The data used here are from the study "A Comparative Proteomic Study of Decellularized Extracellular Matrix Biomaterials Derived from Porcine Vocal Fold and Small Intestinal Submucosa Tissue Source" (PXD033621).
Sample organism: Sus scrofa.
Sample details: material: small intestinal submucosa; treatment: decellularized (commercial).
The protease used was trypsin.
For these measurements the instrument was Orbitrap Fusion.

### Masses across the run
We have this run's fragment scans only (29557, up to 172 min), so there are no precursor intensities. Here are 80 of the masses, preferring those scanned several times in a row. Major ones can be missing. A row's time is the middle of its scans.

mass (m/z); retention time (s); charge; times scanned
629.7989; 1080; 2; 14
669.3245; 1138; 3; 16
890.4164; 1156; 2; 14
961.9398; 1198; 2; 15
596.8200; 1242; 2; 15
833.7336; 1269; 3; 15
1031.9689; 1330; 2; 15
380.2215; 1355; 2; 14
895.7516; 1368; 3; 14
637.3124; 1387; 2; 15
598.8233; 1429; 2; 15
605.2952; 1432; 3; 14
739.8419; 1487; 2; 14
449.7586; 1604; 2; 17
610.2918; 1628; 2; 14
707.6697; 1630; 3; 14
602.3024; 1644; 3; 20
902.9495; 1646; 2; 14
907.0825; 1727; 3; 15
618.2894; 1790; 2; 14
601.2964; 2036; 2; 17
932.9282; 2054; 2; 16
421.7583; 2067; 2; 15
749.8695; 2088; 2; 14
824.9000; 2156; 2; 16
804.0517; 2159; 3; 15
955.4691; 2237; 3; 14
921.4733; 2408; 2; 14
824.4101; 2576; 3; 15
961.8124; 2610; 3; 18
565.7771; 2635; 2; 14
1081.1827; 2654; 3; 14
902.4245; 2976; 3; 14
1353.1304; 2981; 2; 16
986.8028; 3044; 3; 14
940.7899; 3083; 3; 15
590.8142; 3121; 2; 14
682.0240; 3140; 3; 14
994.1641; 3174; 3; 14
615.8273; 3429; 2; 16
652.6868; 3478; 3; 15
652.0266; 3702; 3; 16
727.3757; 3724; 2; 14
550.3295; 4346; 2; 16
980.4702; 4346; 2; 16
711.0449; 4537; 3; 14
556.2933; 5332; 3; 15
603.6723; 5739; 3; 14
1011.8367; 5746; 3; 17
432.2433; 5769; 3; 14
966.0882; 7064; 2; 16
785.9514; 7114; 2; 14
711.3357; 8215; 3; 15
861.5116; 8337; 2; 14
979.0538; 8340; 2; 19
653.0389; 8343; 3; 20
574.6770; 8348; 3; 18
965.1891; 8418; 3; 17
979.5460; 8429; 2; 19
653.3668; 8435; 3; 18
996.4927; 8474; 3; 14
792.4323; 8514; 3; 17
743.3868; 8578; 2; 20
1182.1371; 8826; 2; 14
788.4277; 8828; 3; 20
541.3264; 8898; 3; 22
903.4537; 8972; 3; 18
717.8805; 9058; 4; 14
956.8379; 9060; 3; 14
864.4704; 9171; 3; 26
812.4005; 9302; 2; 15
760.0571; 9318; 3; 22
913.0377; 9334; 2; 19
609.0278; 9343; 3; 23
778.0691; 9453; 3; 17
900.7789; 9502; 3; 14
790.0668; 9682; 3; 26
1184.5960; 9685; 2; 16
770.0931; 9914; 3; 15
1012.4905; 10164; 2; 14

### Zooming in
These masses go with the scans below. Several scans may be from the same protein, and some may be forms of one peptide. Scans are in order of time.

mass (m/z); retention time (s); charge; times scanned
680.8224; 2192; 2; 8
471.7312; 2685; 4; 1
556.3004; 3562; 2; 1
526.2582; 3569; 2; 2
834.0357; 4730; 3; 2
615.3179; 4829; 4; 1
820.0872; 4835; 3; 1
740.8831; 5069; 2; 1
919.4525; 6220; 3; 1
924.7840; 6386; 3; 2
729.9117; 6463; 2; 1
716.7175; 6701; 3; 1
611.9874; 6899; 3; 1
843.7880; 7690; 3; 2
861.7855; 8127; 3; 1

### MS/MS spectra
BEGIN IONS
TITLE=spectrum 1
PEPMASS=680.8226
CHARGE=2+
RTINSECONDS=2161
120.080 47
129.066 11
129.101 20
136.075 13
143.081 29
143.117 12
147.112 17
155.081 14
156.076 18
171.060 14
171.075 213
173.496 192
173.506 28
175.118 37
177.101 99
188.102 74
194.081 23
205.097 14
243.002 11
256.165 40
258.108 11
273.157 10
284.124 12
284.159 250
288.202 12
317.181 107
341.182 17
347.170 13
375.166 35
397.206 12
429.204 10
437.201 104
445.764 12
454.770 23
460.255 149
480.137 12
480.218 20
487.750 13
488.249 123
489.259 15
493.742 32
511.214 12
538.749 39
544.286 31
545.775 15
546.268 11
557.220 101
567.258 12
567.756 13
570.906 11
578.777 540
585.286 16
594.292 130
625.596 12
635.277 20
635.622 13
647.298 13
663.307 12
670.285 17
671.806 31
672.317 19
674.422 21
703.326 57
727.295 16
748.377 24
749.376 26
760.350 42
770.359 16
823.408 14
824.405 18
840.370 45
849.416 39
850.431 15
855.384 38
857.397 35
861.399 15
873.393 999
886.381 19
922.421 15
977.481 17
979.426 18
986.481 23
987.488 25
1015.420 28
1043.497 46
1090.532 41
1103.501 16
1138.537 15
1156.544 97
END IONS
Matches: none found

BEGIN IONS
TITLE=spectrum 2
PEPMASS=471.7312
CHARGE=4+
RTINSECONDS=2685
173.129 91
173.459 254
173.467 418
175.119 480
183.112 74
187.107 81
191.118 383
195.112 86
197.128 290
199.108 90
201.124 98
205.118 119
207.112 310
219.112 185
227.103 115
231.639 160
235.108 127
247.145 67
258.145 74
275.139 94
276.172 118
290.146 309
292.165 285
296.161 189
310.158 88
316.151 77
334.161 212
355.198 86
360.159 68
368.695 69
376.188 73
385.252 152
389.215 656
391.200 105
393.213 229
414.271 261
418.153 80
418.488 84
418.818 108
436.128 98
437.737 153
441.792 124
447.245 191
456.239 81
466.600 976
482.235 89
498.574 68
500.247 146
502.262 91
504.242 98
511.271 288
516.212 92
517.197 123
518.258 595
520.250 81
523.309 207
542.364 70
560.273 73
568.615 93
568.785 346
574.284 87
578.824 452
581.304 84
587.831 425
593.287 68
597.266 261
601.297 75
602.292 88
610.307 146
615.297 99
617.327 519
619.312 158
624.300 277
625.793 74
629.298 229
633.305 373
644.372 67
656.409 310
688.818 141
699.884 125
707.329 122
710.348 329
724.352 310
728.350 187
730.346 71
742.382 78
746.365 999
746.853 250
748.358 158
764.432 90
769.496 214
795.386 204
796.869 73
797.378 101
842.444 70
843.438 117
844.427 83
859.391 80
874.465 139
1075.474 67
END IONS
Matches:
- YKTPEEDFKEVEVDR (secure)
Peaks accounted for: {"y1": 175.119, "y3++": 195.112, "b2-NH3": 275.139, "y2": 290.146, "b2": 292.165, "b5++": 310.158, "b3-NH3": 376.188, "y3": 389.215, "internal DFK": 391.200, "b3": 393.213, "y7++": 437.737, "y4-H2O": 500.247, "y8-H2O++": 502.262, "y8++": 511.271, "y4": 518.258, "y9-NH3++": 560.273, "y9++": 568.785, "y14+++": 574.284, "b5-H2O": 601.297, "b5-NH3": 602.292, "y5": 617.327, "b5": 619.312, "y10-H2O++": 624.300, "b10-NH3++": 625.793, "y10++": 633.305, "y11-H2O++": 688.818, "y6-H2O": 728.350, "b6-H2O": 730.346, "y6": 746.365, "b6": 748.358, "y13++": 796.869, "y7": 874.465}

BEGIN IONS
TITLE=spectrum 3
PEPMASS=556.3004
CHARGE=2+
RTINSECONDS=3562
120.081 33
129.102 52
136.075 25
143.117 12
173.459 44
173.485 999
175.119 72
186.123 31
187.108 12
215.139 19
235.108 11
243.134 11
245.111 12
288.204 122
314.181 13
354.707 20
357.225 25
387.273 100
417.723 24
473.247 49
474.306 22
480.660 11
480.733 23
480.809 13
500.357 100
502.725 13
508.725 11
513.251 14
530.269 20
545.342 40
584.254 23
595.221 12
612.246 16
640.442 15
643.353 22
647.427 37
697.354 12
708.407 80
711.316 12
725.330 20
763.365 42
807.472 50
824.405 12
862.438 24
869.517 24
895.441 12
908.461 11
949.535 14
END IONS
Matches:
- GKQC(triox)FLVLR (probable)
Peaks accounted for: {"imm. F": 120.081, "y1": 175.119, "b2": 186.123, "y2": 288.204, "b3": 314.181, "y3": 387.273, "y4": 500.357, "a5": 584.254, "b5-NH3": 595.221, "b5": 612.246, "y5": 647.427, "b6": 725.330, "b7": 824.405}

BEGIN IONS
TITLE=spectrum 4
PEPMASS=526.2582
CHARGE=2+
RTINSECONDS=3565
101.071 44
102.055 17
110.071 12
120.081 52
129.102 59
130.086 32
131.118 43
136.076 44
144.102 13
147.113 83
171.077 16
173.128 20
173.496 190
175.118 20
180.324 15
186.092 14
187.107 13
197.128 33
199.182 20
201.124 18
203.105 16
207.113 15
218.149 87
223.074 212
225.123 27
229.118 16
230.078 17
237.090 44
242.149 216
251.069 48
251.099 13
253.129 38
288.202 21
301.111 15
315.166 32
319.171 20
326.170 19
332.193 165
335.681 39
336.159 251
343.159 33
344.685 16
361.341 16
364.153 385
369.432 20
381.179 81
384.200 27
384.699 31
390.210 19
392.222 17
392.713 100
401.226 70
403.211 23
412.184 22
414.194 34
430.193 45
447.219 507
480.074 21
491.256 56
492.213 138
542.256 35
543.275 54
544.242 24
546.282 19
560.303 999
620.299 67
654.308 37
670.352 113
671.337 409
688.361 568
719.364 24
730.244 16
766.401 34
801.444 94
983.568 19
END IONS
Matches:
- C(triox)VLQIDNAK (probable)
Peaks accounted for: {"imm. Q": 101.071, "y1-H2O": 129.102, "y1-NH3": 130.086, "y1": 147.113, "y2-NH3": 201.124, "y2": 218.149, "a2": 223.074, "internal ID": 229.118, "internal DN": 230.078, "internal LQ": 242.149, "b2": 251.069, "y3-NH3": 315.166, "y3": 332.193, "y6-H2O++": 335.681, "a3": 336.159, "internal IDN": 343.159, "y6++": 344.685, "b3": 364.153, "y7-H2O++": 392.222, "y7-NH3++": 392.713, "y7++": 401.226, "y4-NH3": 430.193, "y4": 447.219, "b4": 492.213, "y5-NH3": 543.275, "y5": 560.303, "y6-H2O": 670.352, "y6-NH3": 671.337, "y6": 688.361, "y7": 801.444}

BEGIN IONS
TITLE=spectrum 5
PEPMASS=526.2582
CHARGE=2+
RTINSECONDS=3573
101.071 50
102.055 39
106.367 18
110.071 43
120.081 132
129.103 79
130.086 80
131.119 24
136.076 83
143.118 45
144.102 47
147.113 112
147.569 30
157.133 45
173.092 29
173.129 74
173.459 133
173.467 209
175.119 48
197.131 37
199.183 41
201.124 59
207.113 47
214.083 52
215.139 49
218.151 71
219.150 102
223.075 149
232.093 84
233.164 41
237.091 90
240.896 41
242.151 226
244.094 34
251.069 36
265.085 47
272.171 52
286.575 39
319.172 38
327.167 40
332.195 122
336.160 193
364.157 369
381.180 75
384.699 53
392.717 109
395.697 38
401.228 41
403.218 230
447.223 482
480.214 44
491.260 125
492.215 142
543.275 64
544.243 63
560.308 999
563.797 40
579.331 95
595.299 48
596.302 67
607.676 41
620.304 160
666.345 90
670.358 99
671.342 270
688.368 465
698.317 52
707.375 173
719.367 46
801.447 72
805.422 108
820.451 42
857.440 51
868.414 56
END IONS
The same precursor as scan 4 and at about the same time. The peaks in common include that scan's y1, y2, y3, y4, y5, y6, y7 and y7++.
Matches:
- C(triox)VLQIDNAK (probable)
Peaks accounted for: {"imm. Q": 101.071, "y1-H2O": 129.103, "y1-NH3": 130.086, "y1": 147.113, "y2-NH3": 201.124, "y2": 218.151, "a2": 223.075, "internal LQ": 242.151, "b2": 251.069, "y3": 332.195, "a3": 336.160, "b3": 364.157, "y7-NH3++": 392.717, "y7++": 401.228, "y4": 447.223, "b4": 492.215, "y5-NH3": 543.275, "y5": 560.308, "y6-H2O": 670.358, "y6-NH3": 671.342, "y6": 688.368, "y7": 801.447}

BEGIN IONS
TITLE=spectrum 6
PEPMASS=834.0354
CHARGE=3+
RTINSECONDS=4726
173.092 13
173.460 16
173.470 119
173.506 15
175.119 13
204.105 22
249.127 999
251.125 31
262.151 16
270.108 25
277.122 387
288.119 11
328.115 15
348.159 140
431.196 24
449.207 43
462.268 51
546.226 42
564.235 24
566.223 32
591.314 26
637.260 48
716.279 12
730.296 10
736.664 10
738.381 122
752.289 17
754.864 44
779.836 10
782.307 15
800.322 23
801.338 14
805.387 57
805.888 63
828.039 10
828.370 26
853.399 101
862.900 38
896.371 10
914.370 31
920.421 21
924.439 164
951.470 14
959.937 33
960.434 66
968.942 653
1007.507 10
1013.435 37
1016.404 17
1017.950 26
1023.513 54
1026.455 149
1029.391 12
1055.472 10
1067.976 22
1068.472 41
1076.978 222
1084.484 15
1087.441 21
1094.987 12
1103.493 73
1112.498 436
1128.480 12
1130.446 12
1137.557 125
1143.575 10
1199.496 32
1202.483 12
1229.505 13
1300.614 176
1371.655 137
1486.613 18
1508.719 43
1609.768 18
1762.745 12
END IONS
Matches:
- M(diox)IATDPDDTHAYNVADFESLSR (probable)
Peaks accounted for: {"internal AT": 173.092, "y1": 175.119, "a2": 249.127, "y2": 262.151, "internal ATD-H2O": 270.108, "b2": 277.122, "internal ATD": 288.119, "internal DPD": 328.115, "b3": 348.159, "b4-H2O": 431.196, "b4": 449.207, "y4": 462.268, "b5-H2O": 546.226, "b5": 564.235, "internal PDDTH": 566.223, "y5": 591.314, "internal PDDTHA": 637.260, "b13-H2O++": 730.296, "y6": 738.381, "y13++": 754.864, "b14-H2O++": 779.836, "y14++": 805.387, "y14++ isotope": 805.888, "precursor-H2O+++": 828.039, "precursor-NH3+++": 828.370, "y15++": 862.900, "y16++": 920.421, "y8": 924.439, "y17-H2O++": 959.937, "y17-NH3++": 960.434, "y17++": 968.942, "y18-NH3++": 1017.950, "y9": 1023.513, "y18++": 1026.455, "y19-H2O++": 1067.976, "y19-NH3++": 1068.472, "y19++": 1076.978, "y20-H2O++": 1103.493, "y20++": 1112.498, "y10": 1137.557, "y11": 1300.614, "y12": 1371.655, "y13": 1508.719, "y14": 1609.768}

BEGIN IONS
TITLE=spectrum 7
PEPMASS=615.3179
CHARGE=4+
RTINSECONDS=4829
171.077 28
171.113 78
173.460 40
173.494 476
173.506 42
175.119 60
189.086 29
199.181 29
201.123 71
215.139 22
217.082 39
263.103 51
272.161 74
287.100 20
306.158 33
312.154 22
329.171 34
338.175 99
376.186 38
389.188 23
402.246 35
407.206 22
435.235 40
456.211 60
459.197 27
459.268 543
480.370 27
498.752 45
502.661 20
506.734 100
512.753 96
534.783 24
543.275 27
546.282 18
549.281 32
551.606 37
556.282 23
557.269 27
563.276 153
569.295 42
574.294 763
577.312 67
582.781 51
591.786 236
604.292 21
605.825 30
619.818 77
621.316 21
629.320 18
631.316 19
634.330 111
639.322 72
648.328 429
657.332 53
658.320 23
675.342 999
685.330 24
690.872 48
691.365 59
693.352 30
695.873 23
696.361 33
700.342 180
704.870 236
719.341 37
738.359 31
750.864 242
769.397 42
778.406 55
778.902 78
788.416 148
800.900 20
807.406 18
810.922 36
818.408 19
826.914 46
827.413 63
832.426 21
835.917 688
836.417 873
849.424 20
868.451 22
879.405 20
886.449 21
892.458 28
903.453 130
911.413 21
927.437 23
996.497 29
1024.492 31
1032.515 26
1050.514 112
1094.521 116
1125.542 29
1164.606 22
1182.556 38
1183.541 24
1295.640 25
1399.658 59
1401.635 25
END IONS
Matches:
- AVTPAHPANHADIIFDITDGNLR (secure)
Peaks accounted for: {"b2": 171.113, "y1": 175.119, "internal TD-CO": 189.086, "internal VT": 201.123, "internal IT": 215.139, "internal TD": 217.082, "internal FD": 263.103, "b3": 272.161, "internal DGN": 287.100, "internal PAH": 306.158, "y6-H2O++": 329.171, "y6++": 338.175, "internal IFD": 376.186, "y3": 402.246, "internal TPAH": 407.206, "y4": 459.268, "b10++": 498.752, "y5-H2O": 556.282, "y5-NH3": 557.269, "y5": 574.294, "b6": 577.312, "b12-H2O++": 582.781, "b12++": 591.786, "b13-H2O++": 639.322, "b13++": 648.328, "y6-H2O": 657.332, "y6-NH3": 658.320, "y6": 675.342, "y12++": 696.361, "b14++": 704.870, "b15-H2O++": 769.397, "b15++": 778.406, "b15++ isotope": 778.902, "b16-H2O++": 826.914, "b16-H2O++ isotope": 827.413, "b16++": 835.917, "b16++ isotope": 836.417, "b17++": 892.458, "y8": 903.453, "b10": 996.497, "y9-H2O": 1032.515, "y9": 1050.514, "b12": 1182.556, "b13": 1295.640}

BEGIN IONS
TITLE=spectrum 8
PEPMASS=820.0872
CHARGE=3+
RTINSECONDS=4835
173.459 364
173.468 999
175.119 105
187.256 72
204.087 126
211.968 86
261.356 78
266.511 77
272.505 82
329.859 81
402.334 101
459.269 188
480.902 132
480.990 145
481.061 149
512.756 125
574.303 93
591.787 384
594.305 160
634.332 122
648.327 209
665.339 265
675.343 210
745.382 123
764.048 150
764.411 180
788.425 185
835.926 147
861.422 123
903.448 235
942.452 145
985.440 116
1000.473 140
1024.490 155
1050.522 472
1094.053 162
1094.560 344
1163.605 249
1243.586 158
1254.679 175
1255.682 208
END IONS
Same neutral mass as scan 7, in a different charge state and at about the same time. The peaks in common include that scan's b13++, b16++, y1, y4, y5, y6, y8 and y9.
Matches:
- AVTPAHPANHADIIFDITDGNLR (probable)
Peaks accounted for: {"y1": 175.119, "y4": 459.269, "y5": 574.303, "b12++": 591.787, "b13++": 648.327, "y6": 675.343, "y7": 788.425, "b16++": 835.926, "y8": 903.448, "y9": 1050.522, "y20++": 1094.053, "y20++ isotope": 1094.560, "y10": 1163.605}

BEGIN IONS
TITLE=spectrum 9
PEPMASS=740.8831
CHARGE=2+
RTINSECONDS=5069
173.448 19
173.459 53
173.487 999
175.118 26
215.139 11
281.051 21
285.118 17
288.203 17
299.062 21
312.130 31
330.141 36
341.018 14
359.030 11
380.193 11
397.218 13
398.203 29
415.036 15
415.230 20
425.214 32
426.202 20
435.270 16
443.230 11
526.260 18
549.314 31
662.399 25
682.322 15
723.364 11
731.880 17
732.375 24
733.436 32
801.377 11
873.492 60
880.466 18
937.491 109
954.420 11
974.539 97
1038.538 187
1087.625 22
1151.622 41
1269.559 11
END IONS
Matches:
- GGNTLTGM(ox)ALNFIR (secure)
Peaks accounted for: {"y1": 175.118, "y2": 288.203, "b4-H2O": 312.130, "b4": 330.141, "b5-H2O": 425.214, "b5-NH3": 426.202, "y3": 435.270, "b6-H2O": 526.260, "y4": 549.314, "y5": 662.399, "precursor-H2O++": 731.880, "precursor-NH3++": 732.375, "y6": 733.436, "y8-CH4SO": 873.492, "y7": 880.466, "y8": 937.491, "y9-CH4SO": 974.539, "y9": 1038.538, "y10-CH4SO": 1087.625, "y10": 1151.622}

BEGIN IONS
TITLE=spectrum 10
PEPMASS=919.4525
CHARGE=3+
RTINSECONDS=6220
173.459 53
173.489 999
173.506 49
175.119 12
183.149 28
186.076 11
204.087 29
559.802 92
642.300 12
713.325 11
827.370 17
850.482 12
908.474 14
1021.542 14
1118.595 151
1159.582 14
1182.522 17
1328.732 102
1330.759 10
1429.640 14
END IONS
Matches:
- LFYAM(ox)AGGPEEM(ox)VPIPGNTNYAILR (probable)
Peaks accounted for: {"y1": 175.119, "y10++": 559.802, "b5": 642.300, "b6": 713.325, "b8": 827.370, "y7": 850.482, "y9": 1021.542, "y10": 1118.595, "b11": 1182.522, "y12": 1328.732}

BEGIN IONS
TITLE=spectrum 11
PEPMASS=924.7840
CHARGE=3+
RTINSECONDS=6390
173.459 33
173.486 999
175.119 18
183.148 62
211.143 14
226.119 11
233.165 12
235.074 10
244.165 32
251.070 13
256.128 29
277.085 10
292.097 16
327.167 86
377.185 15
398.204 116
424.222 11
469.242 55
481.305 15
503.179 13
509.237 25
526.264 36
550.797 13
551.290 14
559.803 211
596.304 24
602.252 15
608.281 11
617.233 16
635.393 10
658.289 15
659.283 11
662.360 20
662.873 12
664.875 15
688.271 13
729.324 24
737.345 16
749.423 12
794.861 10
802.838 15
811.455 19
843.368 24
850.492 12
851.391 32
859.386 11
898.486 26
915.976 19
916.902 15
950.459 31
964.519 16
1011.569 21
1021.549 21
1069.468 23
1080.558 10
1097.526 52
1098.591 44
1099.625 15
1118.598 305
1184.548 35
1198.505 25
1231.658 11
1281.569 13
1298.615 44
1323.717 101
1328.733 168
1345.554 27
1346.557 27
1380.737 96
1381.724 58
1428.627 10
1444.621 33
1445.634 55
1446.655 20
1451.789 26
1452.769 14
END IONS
Compared with scan 10, the neutral mass is about 15.99 Da heavier. Recurring here: scan 10's y1, y7, y9, y10, y10++ and y12. Moved by the same mass: that scan's b5 to 658.289, b6 to 729.324, b8 to 843.368, b11 to 1198.505.
Matches:
- LFYAM(diox)AGGPEEM(ox)VPIPGNTNYAILR (probable)
Peaks accounted for: {"y1": 175.119, "a2": 233.165, "internal M(diox)AG": 292.097, "b3": 424.222, "internal PEEM(ox)": 503.179, "y10-H2O++": 550.797, "y10-NH3++": 551.290, "y10++": 559.803, "internal PEEM(ox)V": 602.252, "y5": 635.393, "b5": 658.289, "y12++": 664.875, "b6": 729.324, "y6": 749.423, "b8": 843.368, "y7": 850.492, "y8": 964.519, "y9": 1021.549, "b10": 1069.468, "y10": 1118.598, "b11": 1198.505, "y11": 1231.658, "y12": 1328.733, "b12": 1345.554, "b12 isotope": 1346.557, "b13": 1444.621, "b13 isotope": 1445.634}

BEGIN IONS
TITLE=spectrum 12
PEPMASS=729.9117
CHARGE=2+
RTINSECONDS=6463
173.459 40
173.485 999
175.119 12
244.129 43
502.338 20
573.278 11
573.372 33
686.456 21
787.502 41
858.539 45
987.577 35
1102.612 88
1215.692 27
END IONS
Matches:
- SGVLDEATIATILR (secure)
Peaks accounted for: {"y1": 175.119, "b3": 244.129, "y4": 502.338, "y5": 573.372, "y6": 686.456, "y7": 787.502, "y8": 858.539, "y9": 987.577, "y10": 1102.612, "y11": 1215.692}

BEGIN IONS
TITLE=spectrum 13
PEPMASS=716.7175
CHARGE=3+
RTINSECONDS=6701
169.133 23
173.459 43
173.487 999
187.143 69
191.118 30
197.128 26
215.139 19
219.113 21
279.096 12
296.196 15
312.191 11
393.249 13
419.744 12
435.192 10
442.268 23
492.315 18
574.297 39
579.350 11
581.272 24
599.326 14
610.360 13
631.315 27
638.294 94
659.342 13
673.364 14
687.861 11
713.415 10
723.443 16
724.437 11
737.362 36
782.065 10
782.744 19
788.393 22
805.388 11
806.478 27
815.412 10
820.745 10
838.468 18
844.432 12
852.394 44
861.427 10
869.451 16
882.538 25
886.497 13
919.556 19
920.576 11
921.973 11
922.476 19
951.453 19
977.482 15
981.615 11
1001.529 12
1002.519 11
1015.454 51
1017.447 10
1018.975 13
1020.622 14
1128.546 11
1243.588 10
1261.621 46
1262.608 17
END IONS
Matches:
- TLPVPVVSLNIYDVGSTAM(ox)R (probable)
Peaks accounted for: {"a2": 187.143, "b2-H2O": 197.128, "b2": 215.139, "b3": 312.191, "b4-H2O": 393.249, "y6-CH4SO": 574.297, "y5": 581.272, "y6": 638.294, "y7-CH4SO": 673.364, "y7": 737.362, "y8-CH4SO": 788.393, "y8": 852.394, "y16++": 869.451, "y9-CH4SO": 951.453, "y9": 1015.454, "b10": 1020.622, "y10": 1128.546}

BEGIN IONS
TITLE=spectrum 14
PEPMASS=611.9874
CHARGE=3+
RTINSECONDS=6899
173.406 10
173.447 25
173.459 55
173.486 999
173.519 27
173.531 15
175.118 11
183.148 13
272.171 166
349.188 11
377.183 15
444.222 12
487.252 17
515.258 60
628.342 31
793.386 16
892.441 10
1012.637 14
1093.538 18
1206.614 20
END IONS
Matches:
- VGGYVLGEFGNLIAGDPR (probable)
Peaks accounted for: {"y1": 175.118, "y2": 272.171, "a4": 349.188, "b4": 377.183, "y4": 444.222, "y5": 515.258, "y6": 628.342, "b11": 1093.538, "b12": 1206.614}

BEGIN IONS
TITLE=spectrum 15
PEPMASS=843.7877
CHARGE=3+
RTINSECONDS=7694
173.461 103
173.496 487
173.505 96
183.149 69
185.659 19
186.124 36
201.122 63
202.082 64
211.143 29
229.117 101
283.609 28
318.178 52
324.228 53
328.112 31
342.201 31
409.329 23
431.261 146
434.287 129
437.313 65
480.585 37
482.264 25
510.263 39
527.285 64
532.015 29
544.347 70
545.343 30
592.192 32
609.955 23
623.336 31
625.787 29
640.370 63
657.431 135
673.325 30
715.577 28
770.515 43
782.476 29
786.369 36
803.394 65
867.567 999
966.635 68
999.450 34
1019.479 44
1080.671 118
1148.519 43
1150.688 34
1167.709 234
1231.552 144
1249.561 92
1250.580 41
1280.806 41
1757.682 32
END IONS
Matches:
- VELNALM(diox)TDETISNVPILILGNK (probable)
Peaks accounted for: {"internal PI-CO": 183.149, "a2": 201.122, "internal SN": 202.082, "internal PI": 211.143, "b2": 229.117, "y3": 318.178, "internal PIL": 324.228, "b3": 342.201, "y4": 431.261, "y8++": 434.287, "internal PILI": 437.313, "b5-NH3": 510.263, "b5": 527.285, "y5": 544.347, "b6-NH3": 623.336, "b6": 640.370, "y6": 657.431, "y7": 770.515, "b7-NH3": 786.369, "b7": 803.394, "y8": 867.567, "y9": 966.635, "b9": 1019.479, "y10": 1080.671, "b10": 1148.519, "y11-NH3": 1150.688, "y11": 1167.709, "b11-H2O": 1231.552, "b11": 1249.561, "y12": 1280.806}

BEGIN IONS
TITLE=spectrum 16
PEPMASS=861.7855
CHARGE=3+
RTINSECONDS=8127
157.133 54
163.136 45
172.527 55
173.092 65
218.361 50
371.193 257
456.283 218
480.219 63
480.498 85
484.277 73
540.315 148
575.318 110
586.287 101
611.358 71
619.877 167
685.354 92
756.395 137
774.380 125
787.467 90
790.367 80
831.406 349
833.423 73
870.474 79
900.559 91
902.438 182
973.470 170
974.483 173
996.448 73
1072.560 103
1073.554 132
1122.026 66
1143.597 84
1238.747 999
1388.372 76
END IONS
Matches:
- TAEAAAAVALGTVATAAAVAAGM(diox)APAGPAK (uncertain)
Peaks accounted for: {"b2": 173.092, "y6": 540.315, "b7": 586.287, "y7": 611.358, "b8": 685.354, "b9": 756.395, "y8": 774.380, "y9": 831.406, "y10": 902.438, "y11": 973.470, "y12": 1072.560, "y12 isotope": 1073.554, "y13": 1143.597}

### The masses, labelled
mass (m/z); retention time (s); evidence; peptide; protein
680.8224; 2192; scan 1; unlabelled; -
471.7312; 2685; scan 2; YKTPEEDFKEVEVDR; COL12A1
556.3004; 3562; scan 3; GKQC(triox)FLVLR; Aspartate--tRNA ligase, cytoplasmic (F1S0D9)
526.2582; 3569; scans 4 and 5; C(triox)VLQIDNAK; KRT20 (or a close relative)
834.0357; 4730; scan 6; M(diox)IATDPDDTHAYNVADFESLSR; COL12A1
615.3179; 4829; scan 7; AVTPAHPANHADIIFDITDGNLR; FBLN1
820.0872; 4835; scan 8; AVTPAHPANHADIIFDITDGNLR; FBLN1
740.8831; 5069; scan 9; GGNTLTGM(ox)ALNFIR; COL12A1
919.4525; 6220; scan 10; LFYAM(ox)AGGPEEM(ox)VPIPGNTNYAILR; COL12A1
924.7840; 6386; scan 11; LFYAM(diox)AGGPEEM(ox)VPIPGNTNYAILR; COL12A1
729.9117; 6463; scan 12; SGVLDEATIATILR; OXSR1
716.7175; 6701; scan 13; TLPVPVVSLNIYDVGSTAM(ox)R; COL12A1
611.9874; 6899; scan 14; VGGYVLGEFGNLIAGDPR; AP-2 complex subunit alpha (A0A480T870)
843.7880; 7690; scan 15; VELNALM(diox)TDETISNVPILILGNK; SAR1A
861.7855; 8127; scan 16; TAEAAAAVALGTVATAAAVAAGM(diox)APAGPAK (only a guess); MAP1B, if the peptide is right

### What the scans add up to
- Scans 2, 6, 9, 10, 11 and 13: 5 peptides of Collagen alpha-1(XII) chain (COL12A1, A0A8D1QHX8). These scans cover residues 1274-1287, 1346-1367, 1473-1492, 1601-1615 and 1879-1903 of its 3065 residues.